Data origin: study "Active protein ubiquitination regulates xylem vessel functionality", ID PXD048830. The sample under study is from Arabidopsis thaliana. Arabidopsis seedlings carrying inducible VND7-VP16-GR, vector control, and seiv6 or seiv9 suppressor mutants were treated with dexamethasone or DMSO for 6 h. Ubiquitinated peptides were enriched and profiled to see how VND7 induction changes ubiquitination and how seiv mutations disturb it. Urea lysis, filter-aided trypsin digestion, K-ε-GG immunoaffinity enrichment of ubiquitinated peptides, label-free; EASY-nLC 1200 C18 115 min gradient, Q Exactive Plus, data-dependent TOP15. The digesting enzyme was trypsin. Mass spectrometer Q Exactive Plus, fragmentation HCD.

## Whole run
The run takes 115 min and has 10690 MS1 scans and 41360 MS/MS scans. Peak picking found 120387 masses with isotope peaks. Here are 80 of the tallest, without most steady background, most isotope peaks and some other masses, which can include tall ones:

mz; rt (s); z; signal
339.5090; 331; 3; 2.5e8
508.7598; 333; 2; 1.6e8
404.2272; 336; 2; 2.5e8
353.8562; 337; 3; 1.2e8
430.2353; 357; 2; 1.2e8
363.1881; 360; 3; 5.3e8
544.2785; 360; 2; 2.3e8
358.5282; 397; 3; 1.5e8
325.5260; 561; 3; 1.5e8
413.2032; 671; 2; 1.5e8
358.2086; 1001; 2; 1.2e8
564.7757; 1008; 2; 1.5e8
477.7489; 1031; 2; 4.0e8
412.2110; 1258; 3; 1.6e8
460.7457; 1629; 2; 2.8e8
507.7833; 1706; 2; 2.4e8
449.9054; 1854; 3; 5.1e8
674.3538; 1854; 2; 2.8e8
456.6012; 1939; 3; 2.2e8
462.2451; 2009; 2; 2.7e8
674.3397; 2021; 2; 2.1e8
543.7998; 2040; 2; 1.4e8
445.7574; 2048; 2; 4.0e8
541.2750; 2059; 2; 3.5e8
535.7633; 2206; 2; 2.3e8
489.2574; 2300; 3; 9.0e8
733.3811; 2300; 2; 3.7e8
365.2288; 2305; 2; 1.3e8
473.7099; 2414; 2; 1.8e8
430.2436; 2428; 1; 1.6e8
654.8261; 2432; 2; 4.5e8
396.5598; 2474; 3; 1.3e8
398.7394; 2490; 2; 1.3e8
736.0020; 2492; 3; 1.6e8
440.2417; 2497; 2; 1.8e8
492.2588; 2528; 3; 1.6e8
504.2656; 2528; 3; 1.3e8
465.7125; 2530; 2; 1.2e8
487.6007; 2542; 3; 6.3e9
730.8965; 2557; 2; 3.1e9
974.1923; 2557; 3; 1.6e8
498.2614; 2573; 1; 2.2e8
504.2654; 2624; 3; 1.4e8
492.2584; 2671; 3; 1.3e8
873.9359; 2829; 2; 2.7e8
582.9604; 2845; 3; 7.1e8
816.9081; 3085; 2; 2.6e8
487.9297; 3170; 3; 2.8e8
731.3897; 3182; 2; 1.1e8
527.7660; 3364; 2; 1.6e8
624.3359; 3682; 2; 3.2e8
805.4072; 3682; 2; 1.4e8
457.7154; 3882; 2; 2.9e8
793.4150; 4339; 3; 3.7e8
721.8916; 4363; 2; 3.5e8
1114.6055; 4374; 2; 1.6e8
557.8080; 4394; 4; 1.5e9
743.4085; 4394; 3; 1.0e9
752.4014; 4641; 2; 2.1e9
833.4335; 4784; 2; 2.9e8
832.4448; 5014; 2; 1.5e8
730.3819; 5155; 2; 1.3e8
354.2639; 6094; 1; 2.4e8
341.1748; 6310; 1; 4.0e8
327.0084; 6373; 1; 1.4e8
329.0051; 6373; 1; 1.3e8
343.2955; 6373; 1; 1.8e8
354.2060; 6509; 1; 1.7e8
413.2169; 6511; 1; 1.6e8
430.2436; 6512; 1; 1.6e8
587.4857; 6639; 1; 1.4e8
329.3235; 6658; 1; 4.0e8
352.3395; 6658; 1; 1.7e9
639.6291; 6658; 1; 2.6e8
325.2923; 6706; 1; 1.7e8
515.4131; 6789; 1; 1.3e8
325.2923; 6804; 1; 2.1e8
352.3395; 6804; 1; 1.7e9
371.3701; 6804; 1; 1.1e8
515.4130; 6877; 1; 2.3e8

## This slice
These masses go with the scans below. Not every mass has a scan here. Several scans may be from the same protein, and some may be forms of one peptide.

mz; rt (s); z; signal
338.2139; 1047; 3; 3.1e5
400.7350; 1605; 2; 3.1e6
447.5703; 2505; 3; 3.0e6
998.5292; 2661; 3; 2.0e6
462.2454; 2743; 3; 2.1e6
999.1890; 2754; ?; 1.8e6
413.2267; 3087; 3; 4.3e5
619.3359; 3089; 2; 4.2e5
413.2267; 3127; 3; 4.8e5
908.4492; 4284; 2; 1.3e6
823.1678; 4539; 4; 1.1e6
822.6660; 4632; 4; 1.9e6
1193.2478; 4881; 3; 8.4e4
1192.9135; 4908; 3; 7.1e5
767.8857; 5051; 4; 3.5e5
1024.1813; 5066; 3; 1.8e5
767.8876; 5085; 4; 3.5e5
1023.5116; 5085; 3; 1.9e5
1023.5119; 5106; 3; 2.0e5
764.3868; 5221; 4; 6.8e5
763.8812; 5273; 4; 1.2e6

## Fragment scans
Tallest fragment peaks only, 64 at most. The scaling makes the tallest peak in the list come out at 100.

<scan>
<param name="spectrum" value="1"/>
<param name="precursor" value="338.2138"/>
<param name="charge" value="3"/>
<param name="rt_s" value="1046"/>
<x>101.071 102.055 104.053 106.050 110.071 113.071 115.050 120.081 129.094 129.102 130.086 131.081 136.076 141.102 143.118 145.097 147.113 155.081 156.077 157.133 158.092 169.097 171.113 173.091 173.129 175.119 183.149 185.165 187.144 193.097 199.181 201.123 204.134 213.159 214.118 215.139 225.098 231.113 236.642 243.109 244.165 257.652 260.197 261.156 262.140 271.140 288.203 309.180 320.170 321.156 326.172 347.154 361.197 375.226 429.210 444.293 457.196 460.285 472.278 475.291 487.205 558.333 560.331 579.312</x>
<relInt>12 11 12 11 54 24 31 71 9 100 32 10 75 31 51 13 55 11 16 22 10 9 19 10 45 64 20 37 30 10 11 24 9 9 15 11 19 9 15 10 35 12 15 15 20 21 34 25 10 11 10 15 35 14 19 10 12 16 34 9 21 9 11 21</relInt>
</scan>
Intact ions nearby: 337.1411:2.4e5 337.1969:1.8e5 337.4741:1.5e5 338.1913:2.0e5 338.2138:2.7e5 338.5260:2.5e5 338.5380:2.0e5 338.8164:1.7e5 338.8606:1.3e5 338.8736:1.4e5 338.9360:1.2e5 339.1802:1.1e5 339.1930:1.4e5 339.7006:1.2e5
Top candidate: KKK(gg)PELR
Assignment confidence: 0.25
Alternatives: KK(gg)KPELR (confidence 0.15)
The site of the modification is ambiguous.
Annotation, assuming the first: 102.06 is imm E, 129.10 is b2++, 158.09 is y1-NH3, 175.12 is y1, 257.65 is y4++, 288.20 is y2

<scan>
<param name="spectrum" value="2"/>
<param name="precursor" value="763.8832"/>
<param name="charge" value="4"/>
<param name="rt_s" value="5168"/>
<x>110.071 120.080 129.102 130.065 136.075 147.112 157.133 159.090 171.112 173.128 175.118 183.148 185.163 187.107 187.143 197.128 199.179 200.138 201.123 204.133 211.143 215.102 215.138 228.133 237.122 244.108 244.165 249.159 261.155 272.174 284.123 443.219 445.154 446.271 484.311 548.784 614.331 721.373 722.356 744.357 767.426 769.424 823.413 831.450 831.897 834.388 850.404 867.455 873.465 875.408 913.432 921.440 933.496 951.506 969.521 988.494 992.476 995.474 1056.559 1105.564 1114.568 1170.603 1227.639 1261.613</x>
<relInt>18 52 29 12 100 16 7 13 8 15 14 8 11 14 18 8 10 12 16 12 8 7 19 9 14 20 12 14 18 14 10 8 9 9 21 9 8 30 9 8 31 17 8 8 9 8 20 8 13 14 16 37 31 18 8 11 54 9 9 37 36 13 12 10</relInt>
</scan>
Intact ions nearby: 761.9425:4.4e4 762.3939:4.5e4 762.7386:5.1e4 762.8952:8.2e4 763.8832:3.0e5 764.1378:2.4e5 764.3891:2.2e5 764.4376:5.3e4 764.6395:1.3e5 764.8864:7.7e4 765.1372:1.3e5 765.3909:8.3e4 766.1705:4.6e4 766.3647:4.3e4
Top candidate: KLELPADPSYLYDVDDIIAAEGSMK(gg)GK
Assignment confidence: 0.99
Alternatives: none in contention
Annotation: 129.10 is y1-H2O, 136.08 is imm Y, 147.11 is y1, 183.15 is internal LP-CO, 187.11 is y2-NH3, 204.13 is y2, 211.14 is internal LP, 215.10 is internal DV, 284.12 is internal PAD, 445.15 is internal DVDD, 446.27 is y3, 484.31 is b4, 548.78 is b10-H2O++, 614.33 is b11++, 767.43 is b7, 831.90 is y15++, 850.40 is y7, 913.43 is y16++, 921.44 is y8, 933.50 is b9-H2O, 951.51 is b9, 992.48 is y9, 1105.56 is y10, 1114.57 is b10, 1227.64 is b11

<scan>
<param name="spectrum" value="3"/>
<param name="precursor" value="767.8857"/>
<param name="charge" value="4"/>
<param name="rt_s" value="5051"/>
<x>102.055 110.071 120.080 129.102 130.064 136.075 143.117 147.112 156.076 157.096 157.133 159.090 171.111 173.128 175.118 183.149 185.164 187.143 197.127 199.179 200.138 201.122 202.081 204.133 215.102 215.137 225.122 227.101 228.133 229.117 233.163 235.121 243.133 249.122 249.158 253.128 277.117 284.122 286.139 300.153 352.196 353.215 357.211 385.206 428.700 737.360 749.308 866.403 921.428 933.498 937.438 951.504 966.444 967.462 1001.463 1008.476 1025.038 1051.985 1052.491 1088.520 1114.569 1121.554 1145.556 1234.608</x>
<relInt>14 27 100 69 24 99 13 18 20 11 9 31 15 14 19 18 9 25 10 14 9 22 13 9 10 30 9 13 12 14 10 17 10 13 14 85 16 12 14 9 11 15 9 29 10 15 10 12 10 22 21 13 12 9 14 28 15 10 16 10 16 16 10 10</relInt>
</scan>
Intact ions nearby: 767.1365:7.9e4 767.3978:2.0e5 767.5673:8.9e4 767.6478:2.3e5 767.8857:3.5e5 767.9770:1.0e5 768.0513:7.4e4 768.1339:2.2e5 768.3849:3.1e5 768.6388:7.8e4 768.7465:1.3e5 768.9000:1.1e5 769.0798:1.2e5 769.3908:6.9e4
Against scan 2, this peptide measures about 16.01 Da heavier. The peaks in common include that scan's b9, b10, y1 and y2. Shifted by that mass, divided by the ion's charge: that scan's y7 to 866.40, y8 to 937.44, y9 to 1008.48, y10 to 1121.55, y16++ to 921.43.
Top candidate: KLELPADPSYLYDVDDIIAAEGSM(ox)K(gg)GK
Assignment confidence: 0.90
Alternatives: none in contention
Annotation: 102.06 is imm E, 129.10 is y1-H2O, 136.08 is imm Y, 147.11 is y1, 204.13 is y2, 284.12 is internal PAD, 353.22 is b3-H2O, 385.21 is internal IAAE, 737.36 is y6, 866.40 is y7, 921.43 is y16++, 933.50 is b9-H2O, 937.44 is y8, 951.50 is b9, 1008.48 is y9, 1114.57 is b10, 1121.55 is y10

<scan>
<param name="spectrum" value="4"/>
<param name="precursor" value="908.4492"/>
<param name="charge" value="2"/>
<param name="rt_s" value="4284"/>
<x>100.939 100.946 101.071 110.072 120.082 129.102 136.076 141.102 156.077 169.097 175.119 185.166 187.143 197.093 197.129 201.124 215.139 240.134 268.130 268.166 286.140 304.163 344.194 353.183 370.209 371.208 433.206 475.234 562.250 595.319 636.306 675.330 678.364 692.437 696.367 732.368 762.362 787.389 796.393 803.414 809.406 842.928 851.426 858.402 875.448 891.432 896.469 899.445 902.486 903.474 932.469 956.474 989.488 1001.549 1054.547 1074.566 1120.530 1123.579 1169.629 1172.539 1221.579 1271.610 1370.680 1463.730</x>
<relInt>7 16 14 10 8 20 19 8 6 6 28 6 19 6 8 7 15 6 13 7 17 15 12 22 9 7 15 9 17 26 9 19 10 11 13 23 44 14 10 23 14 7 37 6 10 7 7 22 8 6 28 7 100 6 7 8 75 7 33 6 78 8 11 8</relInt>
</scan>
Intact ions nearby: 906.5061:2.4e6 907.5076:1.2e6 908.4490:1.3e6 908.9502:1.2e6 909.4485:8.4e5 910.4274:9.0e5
Top candidate: (pyro)-QLQK(gg)TMGGLSLEEER
Assignment confidence: 0.99
Alternatives: none in contention
Annotation: 101.07 is imm Q, 175.12 is y1, 197.13 is a2, 201.12 is internal LS, 304.16 is y2, 344.19 is internal K(gg)T, 353.18 is b3, 433.21 is y3, 475.23 is internal K(gg)TM, 562.25 is y4, 595.32 is b4, 675.33 is y5, 678.36 is b5-H2O, 696.37 is b5, 732.37 is y12++, 762.36 is y6, 787.39 is y13-H2O++, 796.39 is y13++, 809.41 is b6-H2O, 875.45 is y7, 899.45 is precursor-H2O++, 932.47 is y8, 989.49 is y9, 1054.55 is b9, 1120.53 is y10, 1221.58 is y11, 1463.73 is y12

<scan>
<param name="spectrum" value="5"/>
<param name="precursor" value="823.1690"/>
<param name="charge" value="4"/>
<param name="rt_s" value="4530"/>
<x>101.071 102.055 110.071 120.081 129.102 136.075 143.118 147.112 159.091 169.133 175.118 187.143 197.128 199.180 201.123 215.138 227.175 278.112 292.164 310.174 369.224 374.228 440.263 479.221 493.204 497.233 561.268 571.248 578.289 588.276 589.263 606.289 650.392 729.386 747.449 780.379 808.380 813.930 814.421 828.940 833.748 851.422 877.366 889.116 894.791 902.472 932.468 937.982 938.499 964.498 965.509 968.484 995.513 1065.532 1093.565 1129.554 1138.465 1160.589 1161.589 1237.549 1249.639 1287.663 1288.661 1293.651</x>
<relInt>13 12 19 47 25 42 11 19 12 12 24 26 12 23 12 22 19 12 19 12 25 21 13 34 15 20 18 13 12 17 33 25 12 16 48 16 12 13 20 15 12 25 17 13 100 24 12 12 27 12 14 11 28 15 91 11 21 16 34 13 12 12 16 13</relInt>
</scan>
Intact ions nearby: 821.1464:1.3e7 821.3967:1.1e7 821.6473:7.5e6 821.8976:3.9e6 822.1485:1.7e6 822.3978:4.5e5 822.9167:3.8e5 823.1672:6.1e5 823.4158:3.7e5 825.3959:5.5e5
Top candidate: ASNYGLPSGPSAPVDAFSSIDHK(gg)QPPLAPPR picked at isotope +2
Assignment confidence: 0.90
Alternatives: none in contention
Annotation: 101.07 is imm Q, 110.07 is imm H, 120.08 is imm F, 136.08 is imm Y, 169.13 is internal PV-CO, 175.12 is y1, 197.13 is internal PV, 201.12 is internal SI, 278.11 is internal NY, 369.22 is y3, 374.23 is y7++, 440.26 is y4, 493.20 is b5, 497.23 is internal PSGPSA, 578.29 is a6, 588.28 is b6-H2O, 589.26 is b6-NH3, 606.29 is b6, 650.39 is y6, 729.39 is y19+++, 747.45 is y7, 814.42 is y22+++, 828.94 is y14++, 894.79 is y25+++, 902.47 is y15++, 937.98 is y16++, 995.51 is y17++, 1093.57 is y19++, 1249.64 is y23++

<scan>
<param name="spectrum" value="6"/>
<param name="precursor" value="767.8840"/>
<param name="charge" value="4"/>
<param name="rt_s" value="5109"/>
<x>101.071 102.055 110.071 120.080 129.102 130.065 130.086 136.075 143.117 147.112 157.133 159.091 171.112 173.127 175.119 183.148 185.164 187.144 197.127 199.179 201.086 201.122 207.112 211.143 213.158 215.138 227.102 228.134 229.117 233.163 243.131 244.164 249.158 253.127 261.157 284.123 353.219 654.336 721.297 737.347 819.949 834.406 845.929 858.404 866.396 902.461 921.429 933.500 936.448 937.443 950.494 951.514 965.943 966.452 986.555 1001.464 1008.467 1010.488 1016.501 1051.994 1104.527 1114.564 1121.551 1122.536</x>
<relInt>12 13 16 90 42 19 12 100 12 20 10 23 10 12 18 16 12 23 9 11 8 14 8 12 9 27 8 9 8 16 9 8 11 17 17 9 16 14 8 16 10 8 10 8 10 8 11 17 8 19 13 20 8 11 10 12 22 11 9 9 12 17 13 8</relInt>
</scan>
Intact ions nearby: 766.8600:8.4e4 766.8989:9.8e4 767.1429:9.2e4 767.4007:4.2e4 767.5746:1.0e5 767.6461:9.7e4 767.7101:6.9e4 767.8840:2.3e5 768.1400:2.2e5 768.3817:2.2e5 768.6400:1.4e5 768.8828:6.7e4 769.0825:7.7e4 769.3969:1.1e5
Same precursor as scan 3. The peaks in common include that scan's b10, y1, y6, y7, y8, y9, y10 and y16++.
Top candidate: KLELPADPSYLYDVDDIIAAEGSM(ox)K(gg)GK
Assignment confidence: 0.85
Alternatives: none in contention
Annotation: 102.06 is imm E, 129.10 is y1-H2O, 130.09 is y1-NH3, 136.08 is imm Y, 147.11 is y1, 284.12 is internal PAD, 353.22 is b3-H2O, 737.35 is y6, 866.40 is y7, 921.43 is y16++, 933.50 is b9-H2O, 937.44 is y8, 951.51 is b9, 965.94 is b17-NH3++, 966.45 is b17-NH3++ isotope, 1008.47 is y9, 1104.53 is y10-NH3, 1114.56 is b10, 1121.55 is y10

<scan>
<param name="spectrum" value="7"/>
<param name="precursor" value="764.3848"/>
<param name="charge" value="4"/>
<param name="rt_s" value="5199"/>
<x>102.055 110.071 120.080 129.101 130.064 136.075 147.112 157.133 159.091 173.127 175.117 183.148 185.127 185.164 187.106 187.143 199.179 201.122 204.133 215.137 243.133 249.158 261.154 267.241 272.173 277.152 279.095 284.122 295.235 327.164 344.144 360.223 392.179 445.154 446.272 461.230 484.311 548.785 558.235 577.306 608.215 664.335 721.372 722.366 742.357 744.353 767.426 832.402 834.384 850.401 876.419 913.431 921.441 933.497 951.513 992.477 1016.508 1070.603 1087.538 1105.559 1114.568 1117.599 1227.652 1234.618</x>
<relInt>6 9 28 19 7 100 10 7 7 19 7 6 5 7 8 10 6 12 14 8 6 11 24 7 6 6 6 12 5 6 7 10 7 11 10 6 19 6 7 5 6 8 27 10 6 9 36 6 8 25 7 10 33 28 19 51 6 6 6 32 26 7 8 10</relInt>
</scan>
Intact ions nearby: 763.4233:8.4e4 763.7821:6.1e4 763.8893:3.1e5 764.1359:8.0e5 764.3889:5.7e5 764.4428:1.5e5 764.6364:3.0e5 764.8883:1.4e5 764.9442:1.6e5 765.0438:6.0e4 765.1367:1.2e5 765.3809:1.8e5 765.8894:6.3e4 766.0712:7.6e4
Top candidate: KLELPADPSYLYDVDDIIAAEGSMK(gg)GK picked at isotope +2
Assignment confidence: 0.99
Alternatives: none in contention
Annotation: 102.06 is imm E, 129.10 is y1-H2O, 136.08 is imm Y, 147.11 is y1, 157.13 is internal IA-CO, 185.13 is internal IA, 187.11 is y2-NH3, 204.13 is y2, 215.14 is internal LE-CO, 243.13 is internal LE, 249.16 is internal YL-CO, 277.15 is internal YL, 279.10 is internal YD, 284.12 is internal PAD, 344.14 is internal DDI, 392.18 is internal LYD, 445.15 is internal DVDD, 446.27 is y3, 461.23 is y8++, 484.31 is b4, 548.79 is b10-H2O++, 577.31 is y4, 664.34 is y5, 721.37 is y6, 767.43 is b7, 832.40 is y7-H2O, 850.40 is y7, 913.43 is y16++, 921.44 is y8, 933.50 is b9-H2O, 951.51 is b9, 992.48 is y9, 1087.54 is y10-H2O, 1105.56 is y10, 1114.57 is b10, 1227.65 is b11

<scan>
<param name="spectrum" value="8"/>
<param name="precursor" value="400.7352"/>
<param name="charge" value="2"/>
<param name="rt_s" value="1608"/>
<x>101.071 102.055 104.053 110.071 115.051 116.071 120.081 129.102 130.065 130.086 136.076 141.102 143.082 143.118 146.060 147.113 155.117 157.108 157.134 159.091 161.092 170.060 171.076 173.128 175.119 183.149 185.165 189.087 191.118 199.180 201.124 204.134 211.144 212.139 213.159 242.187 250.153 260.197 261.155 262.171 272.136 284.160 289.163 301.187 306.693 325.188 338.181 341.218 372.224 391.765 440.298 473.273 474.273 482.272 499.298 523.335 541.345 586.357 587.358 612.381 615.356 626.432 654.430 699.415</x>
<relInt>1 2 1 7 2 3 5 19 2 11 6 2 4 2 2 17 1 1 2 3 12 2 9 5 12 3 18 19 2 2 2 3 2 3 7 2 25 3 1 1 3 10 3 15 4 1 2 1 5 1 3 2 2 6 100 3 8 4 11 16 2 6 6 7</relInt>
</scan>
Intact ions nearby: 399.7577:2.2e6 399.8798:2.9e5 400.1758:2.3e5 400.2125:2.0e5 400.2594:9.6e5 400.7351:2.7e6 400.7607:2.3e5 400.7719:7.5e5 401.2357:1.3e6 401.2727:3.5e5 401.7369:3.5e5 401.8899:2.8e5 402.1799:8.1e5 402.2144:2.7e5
Top candidate: TSLPLNR
Assignment confidence: 0.75
Alternatives: none in contention
Annotation: 157.11 is y1-H2O, 161.09 is a2, 171.08 is b2-H2O, 173.13 is internal SL-CO, 175.12 is y1, 183.15 is internal LP-CO, 189.09 is b2, 201.12 is internal SL, 211.14 is internal LP, 250.15 is y4++, 272.14 is y2-NH3, 284.16 is b3-H2O, 289.16 is y2, 306.69 is y5++, 325.19 is internal PLN, 482.27 is y4-NH3, 499.30 is y4, 612.38 is y5, 699.42 is y6
Another precursor seems to contribute: VIITAPGK (2+, m/z 399.76): 147.11 is y1, 204.13 is y2, 213.16 is b2, 301.19 is y3, 372.22 is y4, 473.27 is y5, 586.36 is y6

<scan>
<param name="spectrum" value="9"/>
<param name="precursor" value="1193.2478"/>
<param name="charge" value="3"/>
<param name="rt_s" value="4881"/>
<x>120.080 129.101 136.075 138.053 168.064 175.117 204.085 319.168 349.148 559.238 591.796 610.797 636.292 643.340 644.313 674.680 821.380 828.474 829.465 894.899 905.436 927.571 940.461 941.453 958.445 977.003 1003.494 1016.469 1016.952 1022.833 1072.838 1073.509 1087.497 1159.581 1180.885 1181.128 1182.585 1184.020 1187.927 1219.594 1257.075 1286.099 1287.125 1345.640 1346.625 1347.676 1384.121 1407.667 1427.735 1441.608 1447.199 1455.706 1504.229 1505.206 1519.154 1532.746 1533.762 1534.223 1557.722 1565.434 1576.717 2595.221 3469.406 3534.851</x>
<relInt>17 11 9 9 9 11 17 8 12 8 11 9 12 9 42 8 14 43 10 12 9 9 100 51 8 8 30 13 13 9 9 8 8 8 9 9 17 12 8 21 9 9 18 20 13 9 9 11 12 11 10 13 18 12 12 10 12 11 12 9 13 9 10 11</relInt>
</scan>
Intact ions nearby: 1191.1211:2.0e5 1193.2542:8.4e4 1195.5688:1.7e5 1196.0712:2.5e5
Top candidate: FSNYGPPPSGPSAPVDAFLVTEYK(gg)PQAPPMGSR picked at isotope +2
Assignment confidence: 0.90
Alternatives: none in contention
Annotation: 120.08 is imm F, 136.08 is imm Y, 175.12 is y1, 319.17 is y3, 349.15 is b3, 591.80 is y10++, 636.29 is internal TEYK(gg), 643.34 is internal PVDAFL, 644.31 is y6, 940.46 is y9, 1003.49 is y17++, 1182.59 is y10, 1345.64 is y11, 1447.20 is y27-NH3++, 1455.71 is b15, 1504.23 is y28++, 1532.75 is y29++, 1557.72 is y13-H2O

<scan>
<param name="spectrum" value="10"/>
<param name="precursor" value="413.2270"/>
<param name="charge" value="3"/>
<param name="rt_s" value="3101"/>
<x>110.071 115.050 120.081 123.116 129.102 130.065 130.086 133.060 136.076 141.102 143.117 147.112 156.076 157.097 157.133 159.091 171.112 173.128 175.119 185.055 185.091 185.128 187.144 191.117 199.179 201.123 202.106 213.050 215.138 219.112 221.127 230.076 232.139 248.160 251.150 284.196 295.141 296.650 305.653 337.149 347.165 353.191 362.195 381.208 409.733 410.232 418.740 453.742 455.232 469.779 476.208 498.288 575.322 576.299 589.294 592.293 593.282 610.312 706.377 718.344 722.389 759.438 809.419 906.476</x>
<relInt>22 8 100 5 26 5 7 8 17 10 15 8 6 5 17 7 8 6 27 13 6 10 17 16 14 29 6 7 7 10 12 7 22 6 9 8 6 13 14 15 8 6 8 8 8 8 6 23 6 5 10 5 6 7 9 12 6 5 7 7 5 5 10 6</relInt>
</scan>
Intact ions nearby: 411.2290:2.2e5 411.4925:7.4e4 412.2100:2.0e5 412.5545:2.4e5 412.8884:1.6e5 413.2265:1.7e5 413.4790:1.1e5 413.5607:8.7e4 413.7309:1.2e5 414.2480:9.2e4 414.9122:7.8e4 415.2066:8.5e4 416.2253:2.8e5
Top candidate: LAFPSFK(gg)ASR
Assignment confidence: 0.99
Alternatives: none in contention
Annotation: 120.08 is imm F, 157.13 is a2, 175.12 is y1, 185.13 is b2, 353.19 is y5-NH3++, 453.74 is y7++, 575.32 is y4, 722.39 is y5, 809.42 is y6, 906.48 is y7

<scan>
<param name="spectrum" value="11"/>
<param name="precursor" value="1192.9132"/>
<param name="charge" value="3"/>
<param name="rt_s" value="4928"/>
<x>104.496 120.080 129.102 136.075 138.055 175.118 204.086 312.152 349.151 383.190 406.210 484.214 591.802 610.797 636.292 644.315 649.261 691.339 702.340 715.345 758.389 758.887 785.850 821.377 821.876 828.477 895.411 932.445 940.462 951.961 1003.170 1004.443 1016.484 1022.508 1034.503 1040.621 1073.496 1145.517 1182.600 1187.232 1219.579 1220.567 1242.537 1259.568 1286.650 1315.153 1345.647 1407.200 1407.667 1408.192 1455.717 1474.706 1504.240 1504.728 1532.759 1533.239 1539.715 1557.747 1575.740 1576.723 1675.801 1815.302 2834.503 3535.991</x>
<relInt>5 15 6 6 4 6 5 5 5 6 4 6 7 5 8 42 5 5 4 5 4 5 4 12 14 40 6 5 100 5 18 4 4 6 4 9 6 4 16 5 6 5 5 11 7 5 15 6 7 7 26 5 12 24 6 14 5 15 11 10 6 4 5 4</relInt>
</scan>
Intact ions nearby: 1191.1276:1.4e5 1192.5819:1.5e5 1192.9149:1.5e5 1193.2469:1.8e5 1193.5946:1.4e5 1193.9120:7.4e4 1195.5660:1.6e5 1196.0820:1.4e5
Top candidate: FSNYGPPPSGPSAPVDAFLVTEYK(gg)PQAPPMGSR picked at isotope +1
Assignment confidence: 0.99
Alternatives: none in contention
Annotation: 120.08 is imm F, 136.08 is imm Y, 175.12 is y1, 312.15 is internal PVD, 349.15 is b3, 383.19 is internal APVD, 406.21 is internal YK(gg), 591.80 is y10++, 636.29 is internal TEYK(gg), 644.32 is y6, 649.26 is b6-NH3, 715.35 is y7, 940.46 is y9, 1004.44 is b10, 1182.60 is y10, 1242.54 is b13-NH3, 1259.57 is b13, 1286.65 is y23++, 1315.15 is y24++, 1345.65 is y11, 1407.20 is y26++, 1474.71 is y12, 1504.24 is y28++, 1532.76 is y29++, 1557.75 is y13-H2O, 1575.74 is y13

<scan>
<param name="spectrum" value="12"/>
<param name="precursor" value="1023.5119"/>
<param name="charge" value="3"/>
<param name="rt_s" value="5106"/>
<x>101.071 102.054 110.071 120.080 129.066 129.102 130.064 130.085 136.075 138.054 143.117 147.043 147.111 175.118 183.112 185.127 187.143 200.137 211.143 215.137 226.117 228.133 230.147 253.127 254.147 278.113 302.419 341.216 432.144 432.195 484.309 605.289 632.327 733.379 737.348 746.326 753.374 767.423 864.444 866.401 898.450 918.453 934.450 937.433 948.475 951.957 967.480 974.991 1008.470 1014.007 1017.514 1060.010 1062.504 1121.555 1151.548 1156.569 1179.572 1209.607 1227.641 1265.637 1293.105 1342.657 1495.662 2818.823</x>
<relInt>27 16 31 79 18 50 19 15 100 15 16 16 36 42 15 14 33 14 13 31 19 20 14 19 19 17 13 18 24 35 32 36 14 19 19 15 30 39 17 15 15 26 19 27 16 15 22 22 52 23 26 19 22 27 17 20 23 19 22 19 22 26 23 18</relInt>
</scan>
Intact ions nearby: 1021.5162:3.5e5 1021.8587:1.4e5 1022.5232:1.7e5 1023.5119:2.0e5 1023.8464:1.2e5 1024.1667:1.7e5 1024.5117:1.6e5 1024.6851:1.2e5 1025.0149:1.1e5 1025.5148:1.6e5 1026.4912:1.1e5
The same neutral mass as scan 3, at another charge. A modification may sit on another residue here, which would move the fragments between the two sites. Shared peaks include that scan's y6, y7, y8, y9 and y10.
Top candidate: KLELPADPSYLYDVDDIIAAEGSM(ox)KGK(gg)
Assignment confidence: 0.55
Alternatives: KLELPADPSYLYDVDDIIAAEGSM(ox)K(gg)GK (confidence 0.35)
The site of the modification is ambiguous.
Annotation, assuming the first: 102.05 is imm E, 136.08 is imm Y, 484.31 is b4, 737.35 is y6, 753.37 is b13++, 767.42 is b7, 866.40 is y7, 937.43 is y8, 1008.47 is y9, 1121.56 is y10, 1151.55 is y20++, 1227.64 is b11, 1293.11 is y23++

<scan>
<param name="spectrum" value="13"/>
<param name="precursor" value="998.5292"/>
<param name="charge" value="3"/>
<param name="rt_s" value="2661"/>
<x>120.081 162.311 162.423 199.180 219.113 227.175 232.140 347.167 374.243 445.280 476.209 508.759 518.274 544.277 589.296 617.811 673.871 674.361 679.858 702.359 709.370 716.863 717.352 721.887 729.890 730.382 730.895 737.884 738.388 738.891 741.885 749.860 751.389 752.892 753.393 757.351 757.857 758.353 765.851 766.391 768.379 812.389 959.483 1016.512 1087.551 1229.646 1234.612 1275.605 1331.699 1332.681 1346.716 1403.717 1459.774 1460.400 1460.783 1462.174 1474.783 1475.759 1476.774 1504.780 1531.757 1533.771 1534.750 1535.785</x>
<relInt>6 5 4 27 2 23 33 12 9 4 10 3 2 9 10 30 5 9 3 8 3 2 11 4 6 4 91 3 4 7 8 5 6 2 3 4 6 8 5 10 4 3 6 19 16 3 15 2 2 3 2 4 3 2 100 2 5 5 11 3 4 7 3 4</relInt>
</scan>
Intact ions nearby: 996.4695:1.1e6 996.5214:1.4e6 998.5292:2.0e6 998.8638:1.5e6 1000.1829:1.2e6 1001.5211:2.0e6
Top candidate: not identified

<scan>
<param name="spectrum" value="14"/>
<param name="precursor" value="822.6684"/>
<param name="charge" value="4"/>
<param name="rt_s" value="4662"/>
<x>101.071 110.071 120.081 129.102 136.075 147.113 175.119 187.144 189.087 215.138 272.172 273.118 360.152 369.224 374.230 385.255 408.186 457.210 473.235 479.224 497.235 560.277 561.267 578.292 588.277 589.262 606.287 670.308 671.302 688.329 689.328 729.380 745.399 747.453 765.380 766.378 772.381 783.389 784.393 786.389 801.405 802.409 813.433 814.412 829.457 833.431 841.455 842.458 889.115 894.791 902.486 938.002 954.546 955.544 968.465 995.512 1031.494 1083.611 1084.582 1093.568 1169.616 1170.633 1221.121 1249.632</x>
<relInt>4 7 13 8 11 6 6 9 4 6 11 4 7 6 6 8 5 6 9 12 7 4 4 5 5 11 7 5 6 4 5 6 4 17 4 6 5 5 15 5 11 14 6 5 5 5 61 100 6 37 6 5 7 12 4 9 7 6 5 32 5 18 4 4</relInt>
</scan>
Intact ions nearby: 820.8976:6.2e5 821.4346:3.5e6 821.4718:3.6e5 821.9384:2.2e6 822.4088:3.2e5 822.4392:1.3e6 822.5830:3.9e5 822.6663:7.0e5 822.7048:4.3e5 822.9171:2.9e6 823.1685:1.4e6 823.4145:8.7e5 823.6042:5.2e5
Top candidate: ASNYGLPSGPSAPVDAFSSIDHK(gg)QPPLAPPR
Assignment confidence: 0.90
Alternatives: none in contention
Annotation: 101.07 is imm Q, 110.07 is imm H, 120.08 is imm F, 136.08 is imm Y, 175.12 is y1, 272.17 is y2, 273.12 is b3, 369.22 is y3, 374.23 is y7++, 497.24 is internal PSGPSA, 578.29 is a6, 588.28 is b6-H2O, 589.26 is b6-NH3, 606.29 is b6, 729.38 is y19+++, 747.45 is y7, 814.41 is y22+++, 833.43 is y23+++, 894.79 is y25+++, 902.49 is y15++, 938.00 is y16++, 995.51 is y17++, 1031.49 is b11, 1084.58 is y19-H2O++, 1093.57 is y19++, 1221.12 is y22++, 1249.63 is y23++
Another precursor seems to contribute: TSGNLSQIPPFDIPR (2+, m/z 821.43): 189.09 is b2, 360.15 is b4, 385.26 is y3, 473.24 is b5, 688.33 is b7, 801.41 is b8, 841.46 is y7, 954.55 is y8

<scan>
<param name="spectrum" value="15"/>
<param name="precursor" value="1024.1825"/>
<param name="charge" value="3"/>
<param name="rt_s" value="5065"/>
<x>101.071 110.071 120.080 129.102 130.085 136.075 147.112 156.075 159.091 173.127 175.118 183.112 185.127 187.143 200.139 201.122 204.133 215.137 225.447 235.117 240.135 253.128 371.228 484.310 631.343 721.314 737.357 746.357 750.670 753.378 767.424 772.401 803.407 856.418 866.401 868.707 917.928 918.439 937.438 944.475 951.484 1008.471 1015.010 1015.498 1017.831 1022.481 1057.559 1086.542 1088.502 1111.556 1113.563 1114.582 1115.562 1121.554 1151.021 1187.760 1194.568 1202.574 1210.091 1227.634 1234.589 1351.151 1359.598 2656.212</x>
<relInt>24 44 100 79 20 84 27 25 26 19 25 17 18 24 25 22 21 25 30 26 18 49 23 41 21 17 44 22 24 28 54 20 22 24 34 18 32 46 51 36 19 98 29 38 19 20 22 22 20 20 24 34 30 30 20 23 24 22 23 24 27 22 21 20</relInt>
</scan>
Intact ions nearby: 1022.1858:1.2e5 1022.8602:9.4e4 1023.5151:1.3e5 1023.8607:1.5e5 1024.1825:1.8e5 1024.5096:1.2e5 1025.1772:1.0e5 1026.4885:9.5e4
Top candidate: KLELPADPSYLYDVDDIIAAEGSM(ox)K(gg)GK picked at isotope +2
Assignment confidence: 0.98
Alternatives: none in contention
Annotation: 129.10 is y1-H2O, 130.09 is y1-NH3, 136.08 is imm Y, 147.11 is y1, 204.13 is y2, 371.23 is b3, 484.31 is b4, 737.36 is y6, 753.38 is b13++, 767.42 is b7, 866.40 is y7, 917.93 is b16++, 937.44 is y8, 944.48 is y9-CH4SO, 1008.47 is y9, 1017.83 is precursor-NH3+++, 1057.56 is y10-CH4SO, 1114.58 is b10, 1121.55 is y10

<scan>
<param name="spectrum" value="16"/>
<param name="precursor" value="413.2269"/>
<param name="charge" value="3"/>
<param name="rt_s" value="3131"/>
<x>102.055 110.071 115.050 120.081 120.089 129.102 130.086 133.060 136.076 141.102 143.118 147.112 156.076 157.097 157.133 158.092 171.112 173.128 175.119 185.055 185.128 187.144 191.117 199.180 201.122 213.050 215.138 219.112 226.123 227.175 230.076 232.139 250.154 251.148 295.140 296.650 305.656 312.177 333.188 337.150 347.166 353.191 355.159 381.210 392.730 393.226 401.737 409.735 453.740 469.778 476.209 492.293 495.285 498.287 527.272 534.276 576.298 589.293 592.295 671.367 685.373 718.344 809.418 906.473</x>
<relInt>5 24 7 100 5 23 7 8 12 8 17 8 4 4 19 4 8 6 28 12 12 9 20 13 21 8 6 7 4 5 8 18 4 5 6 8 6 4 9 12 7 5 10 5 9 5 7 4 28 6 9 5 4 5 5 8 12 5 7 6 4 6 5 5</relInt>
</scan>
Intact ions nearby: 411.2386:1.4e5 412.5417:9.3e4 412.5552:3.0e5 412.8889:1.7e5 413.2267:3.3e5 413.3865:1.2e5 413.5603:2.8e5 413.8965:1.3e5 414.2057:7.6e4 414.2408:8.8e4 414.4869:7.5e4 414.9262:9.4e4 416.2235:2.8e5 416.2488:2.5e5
The same precursor as scan 10. Recurring here: that scan's b2, y1, y6, y7 and y7++.
Top candidate: LAFPSFK(gg)ASR
Assignment confidence: 0.98
Alternatives: none in contention
Annotation: 120.08 is imm F, 157.13 is a2, 158.09 is y1-NH3, 175.12 is y1, 185.13 is b2, 333.19 is y3, 353.19 is y5-NH3++, 453.74 is y7++, 527.27 is y8++, 809.42 is y6, 906.47 is y7

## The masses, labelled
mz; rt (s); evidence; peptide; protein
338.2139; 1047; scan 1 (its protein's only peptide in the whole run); KKK(gg)PELR (only a guess); indole-3-acetaldehyde oxidase (A0A7G2DNG0), if the peptide is right (rests on one peptide)
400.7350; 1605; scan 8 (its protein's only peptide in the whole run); TSLPLNR (uncertain); NLP3, if the peptide is right (rests on one peptide)
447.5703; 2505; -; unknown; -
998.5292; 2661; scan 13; unknown; -
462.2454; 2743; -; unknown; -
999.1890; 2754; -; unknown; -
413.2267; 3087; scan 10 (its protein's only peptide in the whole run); LAFPSFK(gg)ASR; TPR2 (rests on one peptide)
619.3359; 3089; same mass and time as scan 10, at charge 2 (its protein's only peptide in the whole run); LAFPSFK(gg)ASR; TPR2 (rests on one peptide)
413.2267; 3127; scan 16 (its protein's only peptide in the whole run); LAFPSFK(gg)ASR; TPR2 (rests on one peptide)
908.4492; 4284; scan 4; (pyro)-QLQK(gg)TMGGLSLEEER; Calcium-dependent lipid-binding (CaLB domain) family protein (Q9LNV0)
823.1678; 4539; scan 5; ASNYGLPSGPSAPVDAFSSIDHK(gg)QPPLAPPR picked at isotope +2; Calcium-dependent lipid-binding (CaLB domain) family protein (Q9LNV0)
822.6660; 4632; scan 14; ASNYGLPSGPSAPVDAFSSIDHK(gg)QPPLAPPR; Calcium-dependent lipid-binding (CaLB domain) family protein (Q9LNV0)
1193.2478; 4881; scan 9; FSNYGPPPSGPSAPVDAFLVTEYK(gg)PQAPPMGSR picked at isotope +2; Calcium-dependent lipid-binding (CaLB domain) family protein (Q9LNV0)
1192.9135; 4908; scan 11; FSNYGPPPSGPSAPVDAFLVTEYK(gg)PQAPPMGSR picked at isotope +1; Calcium-dependent lipid-binding (CaLB domain) family protein (Q9LNV0)
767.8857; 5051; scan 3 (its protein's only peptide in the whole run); KLELPADPSYLYDVDDIIAAEGSM(ox)K(gg)GK; NPF6.3 (rests on one peptide)
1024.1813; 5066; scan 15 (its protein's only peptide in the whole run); KLELPADPSYLYDVDDIIAAEGSM(ox)K(gg)GK picked at isotope +2; NPF6.3 (rests on one peptide)
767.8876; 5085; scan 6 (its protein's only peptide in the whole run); KLELPADPSYLYDVDDIIAAEGSM(ox)K(gg)GK; NPF6.3 (rests on one peptide)
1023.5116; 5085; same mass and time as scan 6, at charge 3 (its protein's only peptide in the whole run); KLELPADPSYLYDVDDIIAAEGSM(ox)K(gg)GK; NPF6.3 (rests on one peptide)
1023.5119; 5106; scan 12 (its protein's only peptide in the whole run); KLELPADPSYLYDVDDIIAAEGSM(ox)KGK(gg) (site uncertain); NPF6.3 (rests on one peptide)
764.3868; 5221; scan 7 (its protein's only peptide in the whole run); KLELPADPSYLYDVDDIIAAEGSMK(gg)GK picked at isotope +2; NPF6.3 (rests on one peptide)
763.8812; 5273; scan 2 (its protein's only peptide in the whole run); KLELPADPSYLYDVDDIIAAEGSMK(gg)GK; NPF6.3 (rests on one peptide)

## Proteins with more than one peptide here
- Scans 4, 5, 9, 11 and 14: 3 peptides of Calcium-dependent lipid-binding (CaLB domain) family protein (At1g07310, Q9LNV0). These scans cover residues 226-289 and 312-326 of its 352 residues.